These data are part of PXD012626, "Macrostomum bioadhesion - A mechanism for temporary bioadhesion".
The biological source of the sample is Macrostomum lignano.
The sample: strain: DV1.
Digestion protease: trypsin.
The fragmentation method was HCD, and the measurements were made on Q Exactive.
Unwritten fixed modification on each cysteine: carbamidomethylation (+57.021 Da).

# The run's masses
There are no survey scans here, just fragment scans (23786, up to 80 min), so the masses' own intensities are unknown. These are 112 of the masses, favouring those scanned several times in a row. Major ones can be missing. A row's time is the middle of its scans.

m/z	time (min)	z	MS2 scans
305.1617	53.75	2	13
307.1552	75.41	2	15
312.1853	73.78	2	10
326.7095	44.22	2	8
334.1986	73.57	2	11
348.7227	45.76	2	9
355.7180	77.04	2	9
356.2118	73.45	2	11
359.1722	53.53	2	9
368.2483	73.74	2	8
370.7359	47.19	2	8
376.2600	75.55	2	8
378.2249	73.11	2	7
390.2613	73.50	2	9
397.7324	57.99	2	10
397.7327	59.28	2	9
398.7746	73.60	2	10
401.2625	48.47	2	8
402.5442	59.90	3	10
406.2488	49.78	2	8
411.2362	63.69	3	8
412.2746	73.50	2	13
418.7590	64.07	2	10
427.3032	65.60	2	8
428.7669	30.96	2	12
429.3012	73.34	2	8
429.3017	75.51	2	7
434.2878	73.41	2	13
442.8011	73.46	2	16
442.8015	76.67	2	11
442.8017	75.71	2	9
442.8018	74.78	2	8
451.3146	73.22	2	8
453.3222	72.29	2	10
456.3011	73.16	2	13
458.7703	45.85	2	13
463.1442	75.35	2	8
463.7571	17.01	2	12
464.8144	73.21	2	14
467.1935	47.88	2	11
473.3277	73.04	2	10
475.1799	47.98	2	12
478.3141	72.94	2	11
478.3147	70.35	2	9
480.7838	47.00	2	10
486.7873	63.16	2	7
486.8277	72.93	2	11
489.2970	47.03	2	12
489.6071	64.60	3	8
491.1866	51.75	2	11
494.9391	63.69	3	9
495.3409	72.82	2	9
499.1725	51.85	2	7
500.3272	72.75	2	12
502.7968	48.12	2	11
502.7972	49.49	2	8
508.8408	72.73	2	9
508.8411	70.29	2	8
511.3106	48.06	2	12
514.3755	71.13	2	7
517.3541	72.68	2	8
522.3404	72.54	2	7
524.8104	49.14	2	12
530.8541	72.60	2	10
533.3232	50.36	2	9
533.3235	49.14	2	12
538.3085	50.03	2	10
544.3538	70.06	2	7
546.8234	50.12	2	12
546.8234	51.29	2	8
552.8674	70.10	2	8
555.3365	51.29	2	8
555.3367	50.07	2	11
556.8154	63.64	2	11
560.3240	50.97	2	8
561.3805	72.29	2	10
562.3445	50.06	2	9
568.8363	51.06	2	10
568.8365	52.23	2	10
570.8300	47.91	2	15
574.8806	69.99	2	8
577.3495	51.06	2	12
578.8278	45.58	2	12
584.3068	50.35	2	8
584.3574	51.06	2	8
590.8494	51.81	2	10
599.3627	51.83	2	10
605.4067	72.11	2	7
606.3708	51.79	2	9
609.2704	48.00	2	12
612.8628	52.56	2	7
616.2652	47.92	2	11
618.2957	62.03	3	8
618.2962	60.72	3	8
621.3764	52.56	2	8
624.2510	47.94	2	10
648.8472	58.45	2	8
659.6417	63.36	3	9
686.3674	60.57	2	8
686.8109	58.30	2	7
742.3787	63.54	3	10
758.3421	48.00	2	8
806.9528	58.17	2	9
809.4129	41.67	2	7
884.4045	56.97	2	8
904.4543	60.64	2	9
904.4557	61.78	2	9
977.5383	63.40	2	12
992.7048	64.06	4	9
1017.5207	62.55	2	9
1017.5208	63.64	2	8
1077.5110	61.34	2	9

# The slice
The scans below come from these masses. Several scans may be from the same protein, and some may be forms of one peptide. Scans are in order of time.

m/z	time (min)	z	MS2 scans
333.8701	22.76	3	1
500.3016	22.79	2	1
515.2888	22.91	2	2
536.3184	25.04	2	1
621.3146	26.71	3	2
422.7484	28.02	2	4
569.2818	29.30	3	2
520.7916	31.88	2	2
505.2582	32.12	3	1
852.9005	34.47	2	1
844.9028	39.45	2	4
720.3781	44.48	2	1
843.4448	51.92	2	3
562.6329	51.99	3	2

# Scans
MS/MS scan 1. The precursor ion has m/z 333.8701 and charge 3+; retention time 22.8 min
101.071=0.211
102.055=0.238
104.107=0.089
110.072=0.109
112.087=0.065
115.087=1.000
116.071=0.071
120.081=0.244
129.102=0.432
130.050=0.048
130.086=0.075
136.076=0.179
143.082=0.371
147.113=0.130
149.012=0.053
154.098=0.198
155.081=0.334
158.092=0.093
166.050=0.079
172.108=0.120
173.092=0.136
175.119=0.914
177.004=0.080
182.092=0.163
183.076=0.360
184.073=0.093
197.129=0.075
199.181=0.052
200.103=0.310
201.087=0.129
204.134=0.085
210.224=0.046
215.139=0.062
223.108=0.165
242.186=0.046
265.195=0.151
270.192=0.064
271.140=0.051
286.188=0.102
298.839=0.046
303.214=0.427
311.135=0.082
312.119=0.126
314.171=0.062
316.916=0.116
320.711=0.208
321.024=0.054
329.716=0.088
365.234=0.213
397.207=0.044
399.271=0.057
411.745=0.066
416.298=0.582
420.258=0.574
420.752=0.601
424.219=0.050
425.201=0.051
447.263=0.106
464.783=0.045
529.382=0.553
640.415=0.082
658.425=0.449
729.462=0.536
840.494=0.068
Potential peptides:
#1 AAQAELLKR	firm, 99%
Source protein: a variant or close relative of Fructose-bisphosphate aldolase (A0A1I8GQU2)
What each peak is: {"y1 +R": 175.119, "y2 +K": 303.214, "y3 +L": 416.298, "y4 +L": 529.382, "y4^2": 265.195, "y5 +E": 658.425, "y5^2": 329.716, "y6 +A": 729.462, "y6^2": 365.234, "y8^2 +AQ": 464.783, "b2 +AA": 143.082, "b3 +Q": 271.140, "y1-NH3": 158.092, "y2-NH3": 286.188, "y3-NH3": 399.271, "y5-H2O": 640.415, "y5-H2O^2": 320.711, "y7-NH3": 840.494, "y7-H2O^2": 420.258, "y7-NH3^2": 420.752, "a2": 115.087, "int AQ-CO": 172.108, "int AE-CO": 173.092, "int AE-H2O": 183.076, "int AQ": 200.103, "int AE": 201.087, "int LK": 242.186, "int AEL": 314.171, "imm. Q": 101.071, "imm. E": 102.055, "imm. R-NH3": 112.087}

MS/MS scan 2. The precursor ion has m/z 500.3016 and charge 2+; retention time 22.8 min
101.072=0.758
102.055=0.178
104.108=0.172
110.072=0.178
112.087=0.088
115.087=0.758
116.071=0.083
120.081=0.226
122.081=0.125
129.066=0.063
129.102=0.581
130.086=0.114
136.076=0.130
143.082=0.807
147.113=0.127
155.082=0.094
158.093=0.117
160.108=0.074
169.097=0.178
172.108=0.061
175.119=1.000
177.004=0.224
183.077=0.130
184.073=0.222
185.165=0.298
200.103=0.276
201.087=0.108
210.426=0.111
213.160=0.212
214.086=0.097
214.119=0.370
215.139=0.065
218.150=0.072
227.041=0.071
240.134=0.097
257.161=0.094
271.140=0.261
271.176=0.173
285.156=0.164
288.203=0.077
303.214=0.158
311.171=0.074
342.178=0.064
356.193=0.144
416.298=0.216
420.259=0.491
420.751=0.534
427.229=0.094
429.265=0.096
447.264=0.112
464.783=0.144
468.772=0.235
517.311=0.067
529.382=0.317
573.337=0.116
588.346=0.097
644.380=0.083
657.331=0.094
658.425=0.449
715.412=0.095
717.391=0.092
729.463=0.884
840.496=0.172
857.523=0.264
The same neutral mass as scan 1, in a different charge state and at about the same time. The peaks in common include that scan's b3, y1, y2, y3, y4, y5, y6 and y8^2.
Potential peptides:
#1 AAQAELLKR	firm, 99%
Source protein: a variant or close relative of Fructose-bisphosphate aldolase (A0A1I8GQU2)
What each peak is: {"y1 +R": 175.119, "y2 +K": 303.214, "y3 +L": 416.298, "y4 +L": 529.382, "y5 +E": 658.425, "y6 +A": 729.463, "y7 +Q": 857.523, "y7^2": 429.265, "y8^2 +A": 464.783, "b2 +AA": 143.082, "b3 +Q": 271.140, "b4 +A": 342.178, "y1-NH3": 158.093, "y7-NH3": 840.496, "y7-H2O^2": 420.259, "y7-NH3^2": 420.751, "a2": 115.087, "int AQ-CO": 172.108, "int AE-H2O": 183.077, "int AQ": 200.103, "int AE": 201.087, "imm. Q": 101.072, "imm. E": 102.055, "imm. R-NH3": 112.087}

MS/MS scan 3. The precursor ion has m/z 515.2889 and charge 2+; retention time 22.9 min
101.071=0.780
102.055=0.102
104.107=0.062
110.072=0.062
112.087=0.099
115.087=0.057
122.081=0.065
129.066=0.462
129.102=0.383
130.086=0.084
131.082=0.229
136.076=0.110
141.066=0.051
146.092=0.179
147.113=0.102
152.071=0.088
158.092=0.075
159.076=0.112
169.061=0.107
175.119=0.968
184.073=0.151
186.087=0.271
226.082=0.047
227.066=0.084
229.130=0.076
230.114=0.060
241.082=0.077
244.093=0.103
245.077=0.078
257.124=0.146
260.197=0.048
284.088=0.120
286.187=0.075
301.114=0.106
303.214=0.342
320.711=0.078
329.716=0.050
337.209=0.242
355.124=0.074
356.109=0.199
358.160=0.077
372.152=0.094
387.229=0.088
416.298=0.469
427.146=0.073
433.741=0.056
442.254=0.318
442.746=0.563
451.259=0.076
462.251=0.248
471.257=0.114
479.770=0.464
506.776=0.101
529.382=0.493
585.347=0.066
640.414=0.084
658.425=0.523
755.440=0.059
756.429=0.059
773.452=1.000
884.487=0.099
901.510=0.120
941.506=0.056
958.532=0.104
Potential peptides:
#1 AGQDELLKR	firm, 99%
Source protein: Fructose-bisphosphate aldolase (A0A1I8GQU2)
What each peak is: {"y1 +R": 175.119, "y2 +K": 303.214, "y3 +L": 416.298, "y4 +L": 529.382, "y5 +E": 658.425, "y5^2": 329.716, "y6 +D": 773.452, "y6^2": 387.229, "y7 +Q": 901.510, "y7^2": 451.259, "y8 +G": 958.532, "y8^2": 479.770, "b2 +AG": 129.066, "b3 +Q": 257.124, "b4 +D": 372.152, "y1-NH3": 158.092, "y2-NH3": 286.187, "y5-H2O": 640.414, "y5-H2O^2": 320.711, "y6-H2O": 755.440, "y6-NH3": 756.429, "y7-NH3": 884.487, "y7-H2O^2": 442.254, "y7-NH3^2": 442.746, "y8-NH3": 941.506, "y8-NH3^2": 471.257, "b4-NH3": 355.124, "a2": 101.071, "a3": 229.130, "prec-NH3^2": 506.776, "int GQ": 186.087, "int DE-H2O": 227.066, "int QD": 244.093, "int DE": 245.077, "int GQD": 301.114, "int DEL": 358.160, "imm. E": 102.055, "imm. R-NH3": 112.087}

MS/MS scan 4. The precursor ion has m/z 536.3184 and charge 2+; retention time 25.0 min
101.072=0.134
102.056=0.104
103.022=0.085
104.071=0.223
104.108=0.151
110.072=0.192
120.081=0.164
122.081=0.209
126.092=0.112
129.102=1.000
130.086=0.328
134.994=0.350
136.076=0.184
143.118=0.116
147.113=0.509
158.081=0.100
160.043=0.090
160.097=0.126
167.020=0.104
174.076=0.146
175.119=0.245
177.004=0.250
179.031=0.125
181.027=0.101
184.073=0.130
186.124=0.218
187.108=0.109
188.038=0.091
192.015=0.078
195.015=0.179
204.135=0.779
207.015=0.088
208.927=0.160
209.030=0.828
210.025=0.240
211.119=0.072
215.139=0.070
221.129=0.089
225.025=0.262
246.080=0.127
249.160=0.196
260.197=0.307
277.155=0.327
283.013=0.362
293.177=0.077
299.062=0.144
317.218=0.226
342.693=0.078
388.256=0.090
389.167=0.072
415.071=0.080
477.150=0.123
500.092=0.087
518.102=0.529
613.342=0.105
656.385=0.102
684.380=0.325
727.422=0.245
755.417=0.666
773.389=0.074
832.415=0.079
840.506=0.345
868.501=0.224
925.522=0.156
Potential peptides:
#1 ARANSLAALGK	good, 90%
Source protein: Fructose-bisphosphate aldolase (A0A1I8GQU2)
What each peak is: {"y1 +K": 147.113, "y2 +G": 204.135, "y3 +L": 317.218, "y4 +A": 388.256, "b6": 613.342, "b7 +A": 684.380, "b7^2": 342.693, "b8 +A": 755.417, "b9 +L": 868.501, "b10 +G": 925.522, "y1-H2O": 129.102, "y1-NH3": 130.086, "y2-H2O": 186.124, "y2-NH3": 187.108, "b2-NH3": 211.119, "a7": 656.385, "a8": 727.422, "a9": 840.506}

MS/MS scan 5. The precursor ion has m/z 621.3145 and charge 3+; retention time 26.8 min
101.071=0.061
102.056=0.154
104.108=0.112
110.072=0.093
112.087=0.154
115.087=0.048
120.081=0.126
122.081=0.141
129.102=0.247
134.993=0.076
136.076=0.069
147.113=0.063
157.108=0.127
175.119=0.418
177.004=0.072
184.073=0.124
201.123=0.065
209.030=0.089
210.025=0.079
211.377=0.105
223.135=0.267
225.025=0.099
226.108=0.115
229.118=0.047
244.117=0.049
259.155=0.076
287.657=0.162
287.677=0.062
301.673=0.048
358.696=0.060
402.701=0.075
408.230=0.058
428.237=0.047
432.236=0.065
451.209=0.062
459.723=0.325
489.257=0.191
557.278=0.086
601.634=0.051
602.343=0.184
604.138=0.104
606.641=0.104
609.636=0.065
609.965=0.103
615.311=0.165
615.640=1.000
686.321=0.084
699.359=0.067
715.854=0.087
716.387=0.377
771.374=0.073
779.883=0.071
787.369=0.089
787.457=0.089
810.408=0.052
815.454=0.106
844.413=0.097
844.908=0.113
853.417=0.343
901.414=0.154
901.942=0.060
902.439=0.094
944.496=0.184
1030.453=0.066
Potential peptides:
#1 RFQGINVENTEENRR	firm, 99%
Source protein: Fructose-bisphosphate aldolase (A0A1I8GQU2)
What each peak is: {"y1 +R": 175.119, "y3^2 +NR": 223.135, "y4^2 +E": 287.657, "y6^2 +TE": 402.701, "y7^2 +N": 459.723, "y12^2": 715.854, "y13^2 +Q": 779.883, "y14^2 +F": 853.417, "b3 +RFQ": 432.236, "b4 +G": 489.257, "b5 +I": 602.343, "b5^2": 301.673, "b6 +N": 716.387, "b6^2": 358.696, "b7 +V": 815.454, "b7^2": 408.230, "b8 +E": 944.496, "b14^2": 844.413, "y1-H2O": 157.108, "y3-NH3": 428.237, "y4-NH3": 557.278, "y5-NH3": 686.321, "y6-NH3": 787.369, "y7-NH3": 901.414, "y7-NH3^2": 451.209, "y8-NH3": 1030.453, "y13-NH3^2": 771.374, "y14-NH3^2": 844.908, "b6-NH3": 699.359, "a7": 787.457, "prec-H2O^3": 615.311, "prec-NH3^3": 615.640, "int VE-CO": 201.123, "int VE": 229.118, "imm. Q": 101.071, "imm. E": 102.056, "imm. R-NH3": 112.087, "imm. F": 120.081}

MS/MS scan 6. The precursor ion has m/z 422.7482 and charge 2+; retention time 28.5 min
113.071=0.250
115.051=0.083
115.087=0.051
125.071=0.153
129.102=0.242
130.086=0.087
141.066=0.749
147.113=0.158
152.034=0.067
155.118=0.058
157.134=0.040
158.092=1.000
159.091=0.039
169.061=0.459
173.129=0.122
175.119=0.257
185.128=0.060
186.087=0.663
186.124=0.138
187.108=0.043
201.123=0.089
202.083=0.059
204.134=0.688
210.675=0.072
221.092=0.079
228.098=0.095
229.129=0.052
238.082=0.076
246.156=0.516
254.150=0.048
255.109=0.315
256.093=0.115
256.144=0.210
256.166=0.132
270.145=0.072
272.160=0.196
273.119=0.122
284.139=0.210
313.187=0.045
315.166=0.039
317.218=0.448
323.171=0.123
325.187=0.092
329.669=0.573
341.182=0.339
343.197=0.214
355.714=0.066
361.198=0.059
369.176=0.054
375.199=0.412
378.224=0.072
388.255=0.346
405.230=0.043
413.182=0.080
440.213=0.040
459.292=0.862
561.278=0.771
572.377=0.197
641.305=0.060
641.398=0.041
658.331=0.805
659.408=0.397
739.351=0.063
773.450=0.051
Against scan 4, this peptide measures about 227.14 Da lighter. The peaks in common include scan 4's y1, y2, y3 and y4.
Potential peptides:
#1 ANSLAALGK	firm, 99%
Source protein: Fructose-bisphosphate aldolase (A0A1I8GQU2)
What each peak is: {"y1 +K": 147.113, "y2 +G": 204.134, "y3 +L": 317.218, "y4 +A": 388.255, "y5 +A": 459.292, "y6 +L": 572.377, "y7 +S": 659.408, "y8 +N": 773.450, "b2 +AN": 186.087, "b3 +S": 273.119, "y1-H2O": 129.102, "y1-NH3": 130.086, "y2-H2O": 186.124, "y2-NH3": 187.108, "y7-H2O": 641.398, "y8-H2O^2": 378.224, "b2-NH3": 169.061, "b3-H2O": 255.109, "b3-NH3": 256.093, "b4-NH3": 369.176, "b5-NH3": 440.213, "a2": 158.092, "int LA-CO": 157.134, "int SL-CO": 173.129, "int LA": 185.128, "int SL": 201.123, "int NS": 202.083, "int SLA-H2O": 254.150, "int LAA": 256.166, "int SLA": 272.160, "int AALG": 313.187, "int NSL": 315.166, "int SLAA": 343.197}

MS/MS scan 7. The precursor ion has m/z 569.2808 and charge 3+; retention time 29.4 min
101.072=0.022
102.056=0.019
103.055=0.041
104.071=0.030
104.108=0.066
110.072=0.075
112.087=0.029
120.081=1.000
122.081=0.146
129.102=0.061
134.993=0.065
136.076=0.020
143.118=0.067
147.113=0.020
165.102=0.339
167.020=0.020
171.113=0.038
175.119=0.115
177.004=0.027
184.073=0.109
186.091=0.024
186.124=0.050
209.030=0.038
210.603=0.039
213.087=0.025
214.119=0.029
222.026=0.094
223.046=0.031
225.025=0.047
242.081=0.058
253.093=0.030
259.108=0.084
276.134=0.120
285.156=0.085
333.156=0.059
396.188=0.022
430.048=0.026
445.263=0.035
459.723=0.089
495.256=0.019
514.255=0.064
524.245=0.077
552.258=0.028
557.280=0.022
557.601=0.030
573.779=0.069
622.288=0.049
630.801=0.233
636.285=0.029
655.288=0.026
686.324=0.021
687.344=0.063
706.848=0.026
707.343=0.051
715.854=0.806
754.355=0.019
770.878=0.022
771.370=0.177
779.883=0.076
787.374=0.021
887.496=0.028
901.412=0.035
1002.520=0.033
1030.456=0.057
Relative to scan 5, the neutral mass is about 156.10 Da lighter. Recurring here: scan 5's y1, y7^2, y12^2 and y13^2. Moved by the same mass: scan 5's b3 to 276.134 (b2 here), b4 to 333.156 (b3 here).
Potential peptides:
#1 FQGINVENTEENRR	firm, 99%
Source protein: Fructose-bisphosphate aldolase (A0A1I8GQU2)
What each peak is: {"y1 +R": 175.119, "y3 +NR": 445.263, "y7^2": 459.723, "y8^2 +E": 524.245, "y9^2 +V": 573.779, "y10^2 +N": 630.801, "y11^2 +I": 687.344, "y12^2 +G": 715.854, "y13^2 +Q": 779.883, "b2 +FQ": 276.134, "b3 +G": 333.156, "y4-NH3": 557.280, "y5-NH3": 686.324, "y6-NH3": 787.374, "y7-NH3": 901.412, "y8-NH3": 1030.456, "y10-NH3^2": 622.288, "y12-H2O^2": 706.848, "y12-NH3^2": 707.343, "y13-H2O^2": 770.878, "b2-NH3": 259.108, "b7-NH3": 771.370, "int GI-CO": 143.118, "int GI": 171.113, "int NV-CO": 186.124, "int NV": 214.119, "int GIN": 285.156, "imm. Q": 101.072, "imm. E": 102.056, "imm. R-NH3": 112.087, "imm. F": 120.081}

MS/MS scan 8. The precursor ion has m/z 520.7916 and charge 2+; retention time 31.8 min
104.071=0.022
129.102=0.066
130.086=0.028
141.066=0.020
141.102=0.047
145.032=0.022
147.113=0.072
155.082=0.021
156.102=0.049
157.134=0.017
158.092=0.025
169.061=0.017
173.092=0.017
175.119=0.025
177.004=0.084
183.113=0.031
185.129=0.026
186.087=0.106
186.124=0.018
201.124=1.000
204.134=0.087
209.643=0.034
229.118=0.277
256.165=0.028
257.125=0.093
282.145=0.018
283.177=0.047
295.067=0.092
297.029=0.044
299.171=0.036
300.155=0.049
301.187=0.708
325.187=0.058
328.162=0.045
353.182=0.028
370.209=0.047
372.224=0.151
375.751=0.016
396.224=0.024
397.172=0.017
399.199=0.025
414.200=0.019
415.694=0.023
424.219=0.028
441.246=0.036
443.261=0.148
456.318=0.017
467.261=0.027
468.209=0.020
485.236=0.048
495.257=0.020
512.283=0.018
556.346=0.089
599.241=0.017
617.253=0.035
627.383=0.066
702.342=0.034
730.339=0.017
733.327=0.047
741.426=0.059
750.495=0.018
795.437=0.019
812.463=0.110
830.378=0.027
Potential peptides:
#1 DIANAIAAPGK	firm, 99%
Source protein: Fructose-bisphosphate aldolase (A0A1I8GQU2)
What each peak is: {"y1 +K": 147.113, "y2 +G": 204.134, "y3 +P": 301.187, "y4 +A": 372.224, "y5 +A": 443.261, "y6 +I": 556.346, "y7 +A": 627.383, "y8 +N": 741.426, "y9 +A": 812.463, "b2 +DI": 229.118, "b3 +A": 300.155, "b4 +N": 414.200, "b5 +A": 485.236, "y1-H2O": 129.102, "y1-NH3": 130.086, "y2-H2O": 186.124, "y3-H2O": 283.177, "y9-NH3": 795.437, "b3-H2O": 282.145, "b4-NH3": 397.172, "b5-NH3": 468.209, "a2": 201.124, "prec-NH3^2": 512.283, "int PG": 155.082, "int IA-CO": 157.134, "int AN-CO": 158.092, "int IA": 185.129, "int AN": 186.087, "int AIA": 256.165, "int ANA": 257.125, "int IAN": 299.171, "int IANA": 370.209}

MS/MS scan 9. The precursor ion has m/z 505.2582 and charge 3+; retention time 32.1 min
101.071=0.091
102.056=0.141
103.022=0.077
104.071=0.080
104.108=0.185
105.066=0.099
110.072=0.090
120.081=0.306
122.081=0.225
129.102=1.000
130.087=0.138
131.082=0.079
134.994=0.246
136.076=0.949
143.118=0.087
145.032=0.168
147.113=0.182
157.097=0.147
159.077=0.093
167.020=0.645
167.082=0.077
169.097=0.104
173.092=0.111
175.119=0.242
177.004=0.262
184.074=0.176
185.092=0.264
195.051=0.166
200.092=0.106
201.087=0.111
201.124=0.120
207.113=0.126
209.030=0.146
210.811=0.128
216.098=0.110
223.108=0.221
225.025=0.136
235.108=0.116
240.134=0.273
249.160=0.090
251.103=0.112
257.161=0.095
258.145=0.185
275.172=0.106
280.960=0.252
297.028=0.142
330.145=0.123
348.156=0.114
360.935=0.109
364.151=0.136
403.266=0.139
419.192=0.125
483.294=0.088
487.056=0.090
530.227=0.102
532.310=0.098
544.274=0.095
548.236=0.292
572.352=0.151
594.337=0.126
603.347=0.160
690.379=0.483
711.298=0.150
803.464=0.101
Potential peptides:
#1 PSYAEYLSAEKQK	firm, 99%
Source protein: Fructose-bisphosphate aldolase (A0A1I8GQU2)
What each peak is: {"y1 +K": 147.113, "y2 +Q": 275.172, "y3 +K": 403.266, "y4 +E": 532.310, "y5 +A": 603.347, "y6 +S": 690.379, "y7 +L": 803.464, "b2 +PS": 185.092, "b3 +Y": 348.156, "b4 +A": 419.192, "b5 +E": 548.236, "b6 +Y": 711.298, "y1-H2O": 129.102, "y1-NH3": 130.087, "y2-H2O": 257.161, "y2-NH3": 258.145, "b2-H2O": 167.082, "b3-H2O": 330.145, "b5-H2O": 530.227, "a2": 157.097, "int YAE": 364.151, "imm. Q": 101.071, "imm. E": 102.056, "imm. Y": 136.076}

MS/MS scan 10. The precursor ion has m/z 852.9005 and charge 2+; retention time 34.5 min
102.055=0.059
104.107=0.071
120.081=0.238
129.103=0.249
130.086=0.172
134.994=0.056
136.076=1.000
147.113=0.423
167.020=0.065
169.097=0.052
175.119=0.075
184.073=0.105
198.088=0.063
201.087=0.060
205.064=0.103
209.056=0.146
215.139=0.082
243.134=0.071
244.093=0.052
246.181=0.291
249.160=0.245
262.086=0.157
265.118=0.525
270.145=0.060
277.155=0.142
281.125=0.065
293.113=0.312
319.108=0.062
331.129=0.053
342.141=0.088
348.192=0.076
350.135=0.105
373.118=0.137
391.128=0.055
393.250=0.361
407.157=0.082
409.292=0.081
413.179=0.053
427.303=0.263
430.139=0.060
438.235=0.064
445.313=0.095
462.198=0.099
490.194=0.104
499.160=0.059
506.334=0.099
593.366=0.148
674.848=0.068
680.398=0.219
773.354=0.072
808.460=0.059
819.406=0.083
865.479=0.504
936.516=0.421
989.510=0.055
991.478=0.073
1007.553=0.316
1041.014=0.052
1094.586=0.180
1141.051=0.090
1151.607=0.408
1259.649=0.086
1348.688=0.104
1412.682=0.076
Potential peptides:
#1 YEGGM(+15.99)GSAAGQSSLFVK	firm, 99%
Source protein: Fructose-bisphosphate aldolase (A0A1I8GQU2)
What each peak is: {"y1 +K": 147.113, "y2 +V": 246.181, "y3 +F": 393.250, "y4 +L": 506.334, "y5 +S": 593.366, "y6 +S": 680.398, "y7 +Q": 808.460, "y8 +G": 865.479, "y9 +A": 936.516, "y10 +A": 1007.553, "y11 +S": 1094.586, "y12 +G": 1151.607, "y15 +GGM(+15.99)": 1412.682, "b2 +YE": 293.113, "b3 +G": 350.135, "b4 +G": 407.157, "y1-H2O": 129.103, "y1-NH3": 130.086, "y15-CH4SO": 1348.688, "b5-CH4SO": 490.194, "a2": 265.118, "int GM(+15.99)": 205.064, "int EGG": 244.093, "int GGM(+15.99)": 262.086, "int GGM(+15.99)G": 319.108, "int SLF": 348.192, "int EGGM(+15.99)": 391.128, "imm. E": 102.055, "imm. F": 120.081, "imm. Y": 136.076}

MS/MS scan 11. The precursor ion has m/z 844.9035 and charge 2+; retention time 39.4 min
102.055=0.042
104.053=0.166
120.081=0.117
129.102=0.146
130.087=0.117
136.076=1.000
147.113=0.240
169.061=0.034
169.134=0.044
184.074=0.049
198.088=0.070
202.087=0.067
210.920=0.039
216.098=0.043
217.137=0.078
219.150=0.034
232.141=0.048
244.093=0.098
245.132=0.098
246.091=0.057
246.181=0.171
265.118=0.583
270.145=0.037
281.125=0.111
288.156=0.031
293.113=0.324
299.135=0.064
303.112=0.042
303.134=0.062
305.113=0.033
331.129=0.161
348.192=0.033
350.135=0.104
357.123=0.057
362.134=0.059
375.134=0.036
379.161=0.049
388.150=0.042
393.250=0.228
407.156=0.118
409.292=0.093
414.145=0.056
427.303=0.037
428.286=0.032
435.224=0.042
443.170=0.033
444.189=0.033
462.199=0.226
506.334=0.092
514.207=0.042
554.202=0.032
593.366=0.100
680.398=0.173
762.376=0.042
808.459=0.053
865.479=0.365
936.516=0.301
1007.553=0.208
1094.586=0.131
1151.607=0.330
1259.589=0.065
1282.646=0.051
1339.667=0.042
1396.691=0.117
Against scan 10, this peptide measures about 15.99 Da lighter. Recurring here: scan 10's y5, y6, y7, y8, y9, y10, y11 and y12. Shifted by that mass: scan 10's y15 to 1396.691.
Potential peptides:
#1 YEGGMGSAAGQSSLFVK	firm, 99%
Source protein: Fructose-bisphosphate aldolase (A0A1I8GQU2)
What each peak is: {"y1 +K": 147.113, "y2 +V": 246.181, "y3 +F": 393.250, "y4 +L": 506.334, "y5 +S": 593.366, "y6 +S": 680.398, "y7 +Q": 808.459, "y8 +G": 865.479, "y9 +A": 936.516, "y10 +A": 1007.553, "y11 +S": 1094.586, "y12 +G": 1151.607, "y13 +M": 1282.646, "y14 +G": 1339.667, "y15 +G": 1396.691, "b2 +YE": 293.113, "b3 +G": 350.135, "b4 +G": 407.156, "y1-H2O": 129.102, "y1-NH3": 130.087, "a2": 265.118, "a4": 379.161, "int QS-H2O": 198.088, "int QS": 216.098, "int EGG": 244.093, "int GGM": 246.091, "int SSL-H2O": 270.145, "int SSL": 288.156, "int GGMG": 303.112, "int SLF": 348.192, "int EGGM": 375.134, "int SSLF": 435.224, "imm. E": 102.055, "imm. M": 104.053, "imm. F": 120.081, "imm. Y": 136.076}

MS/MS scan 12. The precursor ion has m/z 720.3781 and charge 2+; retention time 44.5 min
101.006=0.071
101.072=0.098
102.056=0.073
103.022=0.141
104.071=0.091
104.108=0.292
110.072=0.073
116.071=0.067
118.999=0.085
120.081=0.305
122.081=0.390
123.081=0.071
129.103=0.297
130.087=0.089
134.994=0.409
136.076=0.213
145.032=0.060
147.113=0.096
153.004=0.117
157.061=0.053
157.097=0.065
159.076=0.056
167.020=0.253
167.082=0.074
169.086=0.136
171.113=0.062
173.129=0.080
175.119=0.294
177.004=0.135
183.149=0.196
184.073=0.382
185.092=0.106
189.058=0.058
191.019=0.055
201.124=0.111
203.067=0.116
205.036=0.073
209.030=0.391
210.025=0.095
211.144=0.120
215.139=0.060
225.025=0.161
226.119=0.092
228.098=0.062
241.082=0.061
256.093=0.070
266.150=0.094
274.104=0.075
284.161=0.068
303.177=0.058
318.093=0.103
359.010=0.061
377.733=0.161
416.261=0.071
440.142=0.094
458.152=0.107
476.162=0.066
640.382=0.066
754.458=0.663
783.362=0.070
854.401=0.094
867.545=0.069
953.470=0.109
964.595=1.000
Potential peptides:
#1 SDDGTPLPQLLQR	firm, 99%
Source protein: a variant or close relative of Fructose-bisphosphate aldolase (A0A1I8GQU2)
What each peak is: {"y1 +R": 175.119, "y2 +Q": 303.177, "y3 +L": 416.261, "y6 +PQL": 754.458, "y6^2": 377.733, "y7 +L": 867.545, "y8 +P": 964.595, "b2 +SD": 203.067, "b3 +D": 318.093, "b5 +GT": 476.162, "y5-NH3": 640.382, "b5-H2O": 458.152, "int DGT-H2O": 256.093, "int DGT": 274.104, "imm. Q": 101.072}

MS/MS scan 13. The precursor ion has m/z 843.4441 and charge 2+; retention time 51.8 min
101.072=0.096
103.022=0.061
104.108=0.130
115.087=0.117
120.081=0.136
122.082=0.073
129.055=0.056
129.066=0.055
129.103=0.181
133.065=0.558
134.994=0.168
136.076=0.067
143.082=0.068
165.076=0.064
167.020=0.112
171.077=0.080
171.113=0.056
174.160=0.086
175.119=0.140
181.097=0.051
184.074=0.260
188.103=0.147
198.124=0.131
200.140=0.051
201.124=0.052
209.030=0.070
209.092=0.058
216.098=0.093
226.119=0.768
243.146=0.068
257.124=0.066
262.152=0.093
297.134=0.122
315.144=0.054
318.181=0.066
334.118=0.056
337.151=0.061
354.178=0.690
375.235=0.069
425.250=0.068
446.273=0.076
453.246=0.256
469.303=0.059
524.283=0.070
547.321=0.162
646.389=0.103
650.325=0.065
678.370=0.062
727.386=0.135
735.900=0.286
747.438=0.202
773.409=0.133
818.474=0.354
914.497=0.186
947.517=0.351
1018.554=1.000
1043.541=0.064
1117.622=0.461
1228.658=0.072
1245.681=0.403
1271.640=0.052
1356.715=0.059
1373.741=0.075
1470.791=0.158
Potential peptides:
#1 NTPQQVAEATVTALSR	firm, 99%
Source protein: Fructose-bisphosphate aldolase (A0A1I8GQU2)
What each peak is: {"y1 +R": 175.119, "y2 +S": 262.152, "y3 +L": 375.235, "y4 +A": 446.273, "y5 +T": 547.321, "y6 +V": 646.389, "y7 +T": 747.438, "y8 +A": 818.474, "y9 +E": 947.517, "y10 +A": 1018.554, "y11 +V": 1117.622, "y12 +Q": 1245.681, "y13 +Q": 1373.741, "y14 +P": 1470.791, "y14^2": 735.900, "b2 +NT": 216.098, "y12-NH3": 1228.658, "y13-NH3": 1356.715, "y13-H2O^2": 678.370, "y14-NH3^2": 727.386, "b6-H2O": 650.325, "a2": 188.103, "int VA": 171.113, "int PQ-CO": 198.124, "int TV": 201.124, "int PQ": 226.119, "int QQ": 257.124, "int PQQ": 354.178, "int PQQV": 453.246, "int PQQVA": 524.283, "imm. Q": 101.072}

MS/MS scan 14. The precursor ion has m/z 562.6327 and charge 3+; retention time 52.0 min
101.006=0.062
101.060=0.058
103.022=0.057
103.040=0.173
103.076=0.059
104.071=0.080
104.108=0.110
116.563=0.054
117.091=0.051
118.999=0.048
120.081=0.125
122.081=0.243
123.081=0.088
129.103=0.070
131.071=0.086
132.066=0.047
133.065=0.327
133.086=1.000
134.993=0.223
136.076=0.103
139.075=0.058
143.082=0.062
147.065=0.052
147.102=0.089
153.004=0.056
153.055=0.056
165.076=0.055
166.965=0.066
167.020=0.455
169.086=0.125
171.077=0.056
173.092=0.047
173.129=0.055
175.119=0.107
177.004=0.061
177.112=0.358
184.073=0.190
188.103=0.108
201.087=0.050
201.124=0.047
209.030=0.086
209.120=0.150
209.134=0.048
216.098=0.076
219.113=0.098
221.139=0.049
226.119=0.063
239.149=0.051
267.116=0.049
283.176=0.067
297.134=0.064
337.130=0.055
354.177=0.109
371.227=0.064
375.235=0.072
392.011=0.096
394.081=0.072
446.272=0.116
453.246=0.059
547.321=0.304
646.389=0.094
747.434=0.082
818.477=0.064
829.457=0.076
The same neutral mass as scan 13, at another charge and at about the same time. The peaks in common include scan 13's b2, y1, y3, y4, y5, y6, y7 and y8.
Potential peptides:
#1 NTPQQVAEATVTALSR	good, 90%
Source protein: Fructose-bisphosphate aldolase (A0A1I8GQU2)
What each peak is: {"y1 +R": 175.119, "y3 +LS": 375.235, "y4 +A": 446.272, "y5 +T": 547.321, "y6 +V": 646.389, "y7 +T": 747.434, "y8 +A": 818.477, "b2 +NT": 216.098, "a2": 188.103}

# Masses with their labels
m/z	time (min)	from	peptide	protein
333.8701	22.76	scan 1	AAQAELLKR	a variant or close relative of Fructose-bisphosphate aldolase (A0A1I8GQU2)
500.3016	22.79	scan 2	AAQAELLKR	a variant or close relative of Fructose-bisphosphate aldolase (A0A1I8GQU2)
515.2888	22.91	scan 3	AGQDELLKR	Fructose-bisphosphate aldolase (A0A1I8GQU2)
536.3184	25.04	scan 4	ARANSLAALGK	Fructose-bisphosphate aldolase (A0A1I8GQU2)
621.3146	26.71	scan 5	RFQGINVENTEENRR	Fructose-bisphosphate aldolase (A0A1I8GQU2)
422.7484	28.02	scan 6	ANSLAALGK	Fructose-bisphosphate aldolase (A0A1I8GQU2)
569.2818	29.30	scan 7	FQGINVENTEENRR	Fructose-bisphosphate aldolase (A0A1I8GQU2)
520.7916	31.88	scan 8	DIANAIAAPGK	Fructose-bisphosphate aldolase (A0A1I8GQU2)
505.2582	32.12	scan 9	PSYAEYLSAEKQK	Fructose-bisphosphate aldolase (A0A1I8GQU2)
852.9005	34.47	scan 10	YEGGM(+15.99)GSAAGQSSLFVK	Fructose-bisphosphate aldolase (A0A1I8GQU2)
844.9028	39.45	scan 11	YEGGMGSAAGQSSLFVK	Fructose-bisphosphate aldolase (A0A1I8GQU2)
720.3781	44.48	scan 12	SDDGTPLPQLLQR	a variant or close relative of Fructose-bisphosphate aldolase (A0A1I8GQU2)
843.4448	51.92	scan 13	NTPQQVAEATVTALSR	Fructose-bisphosphate aldolase (A0A1I8GQU2)
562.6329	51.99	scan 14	NTPQQVAEATVTALSR	Fructose-bisphosphate aldolase (A0A1I8GQU2)

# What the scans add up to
- Scans 1, 2, 3, 4, 5, 6, 7, 8, 9, 10, 11, 12, 13 and 14: 11 peptides of Fructose-bisphosphate aldolase (A0A1I8GQU2) or of its close relatives.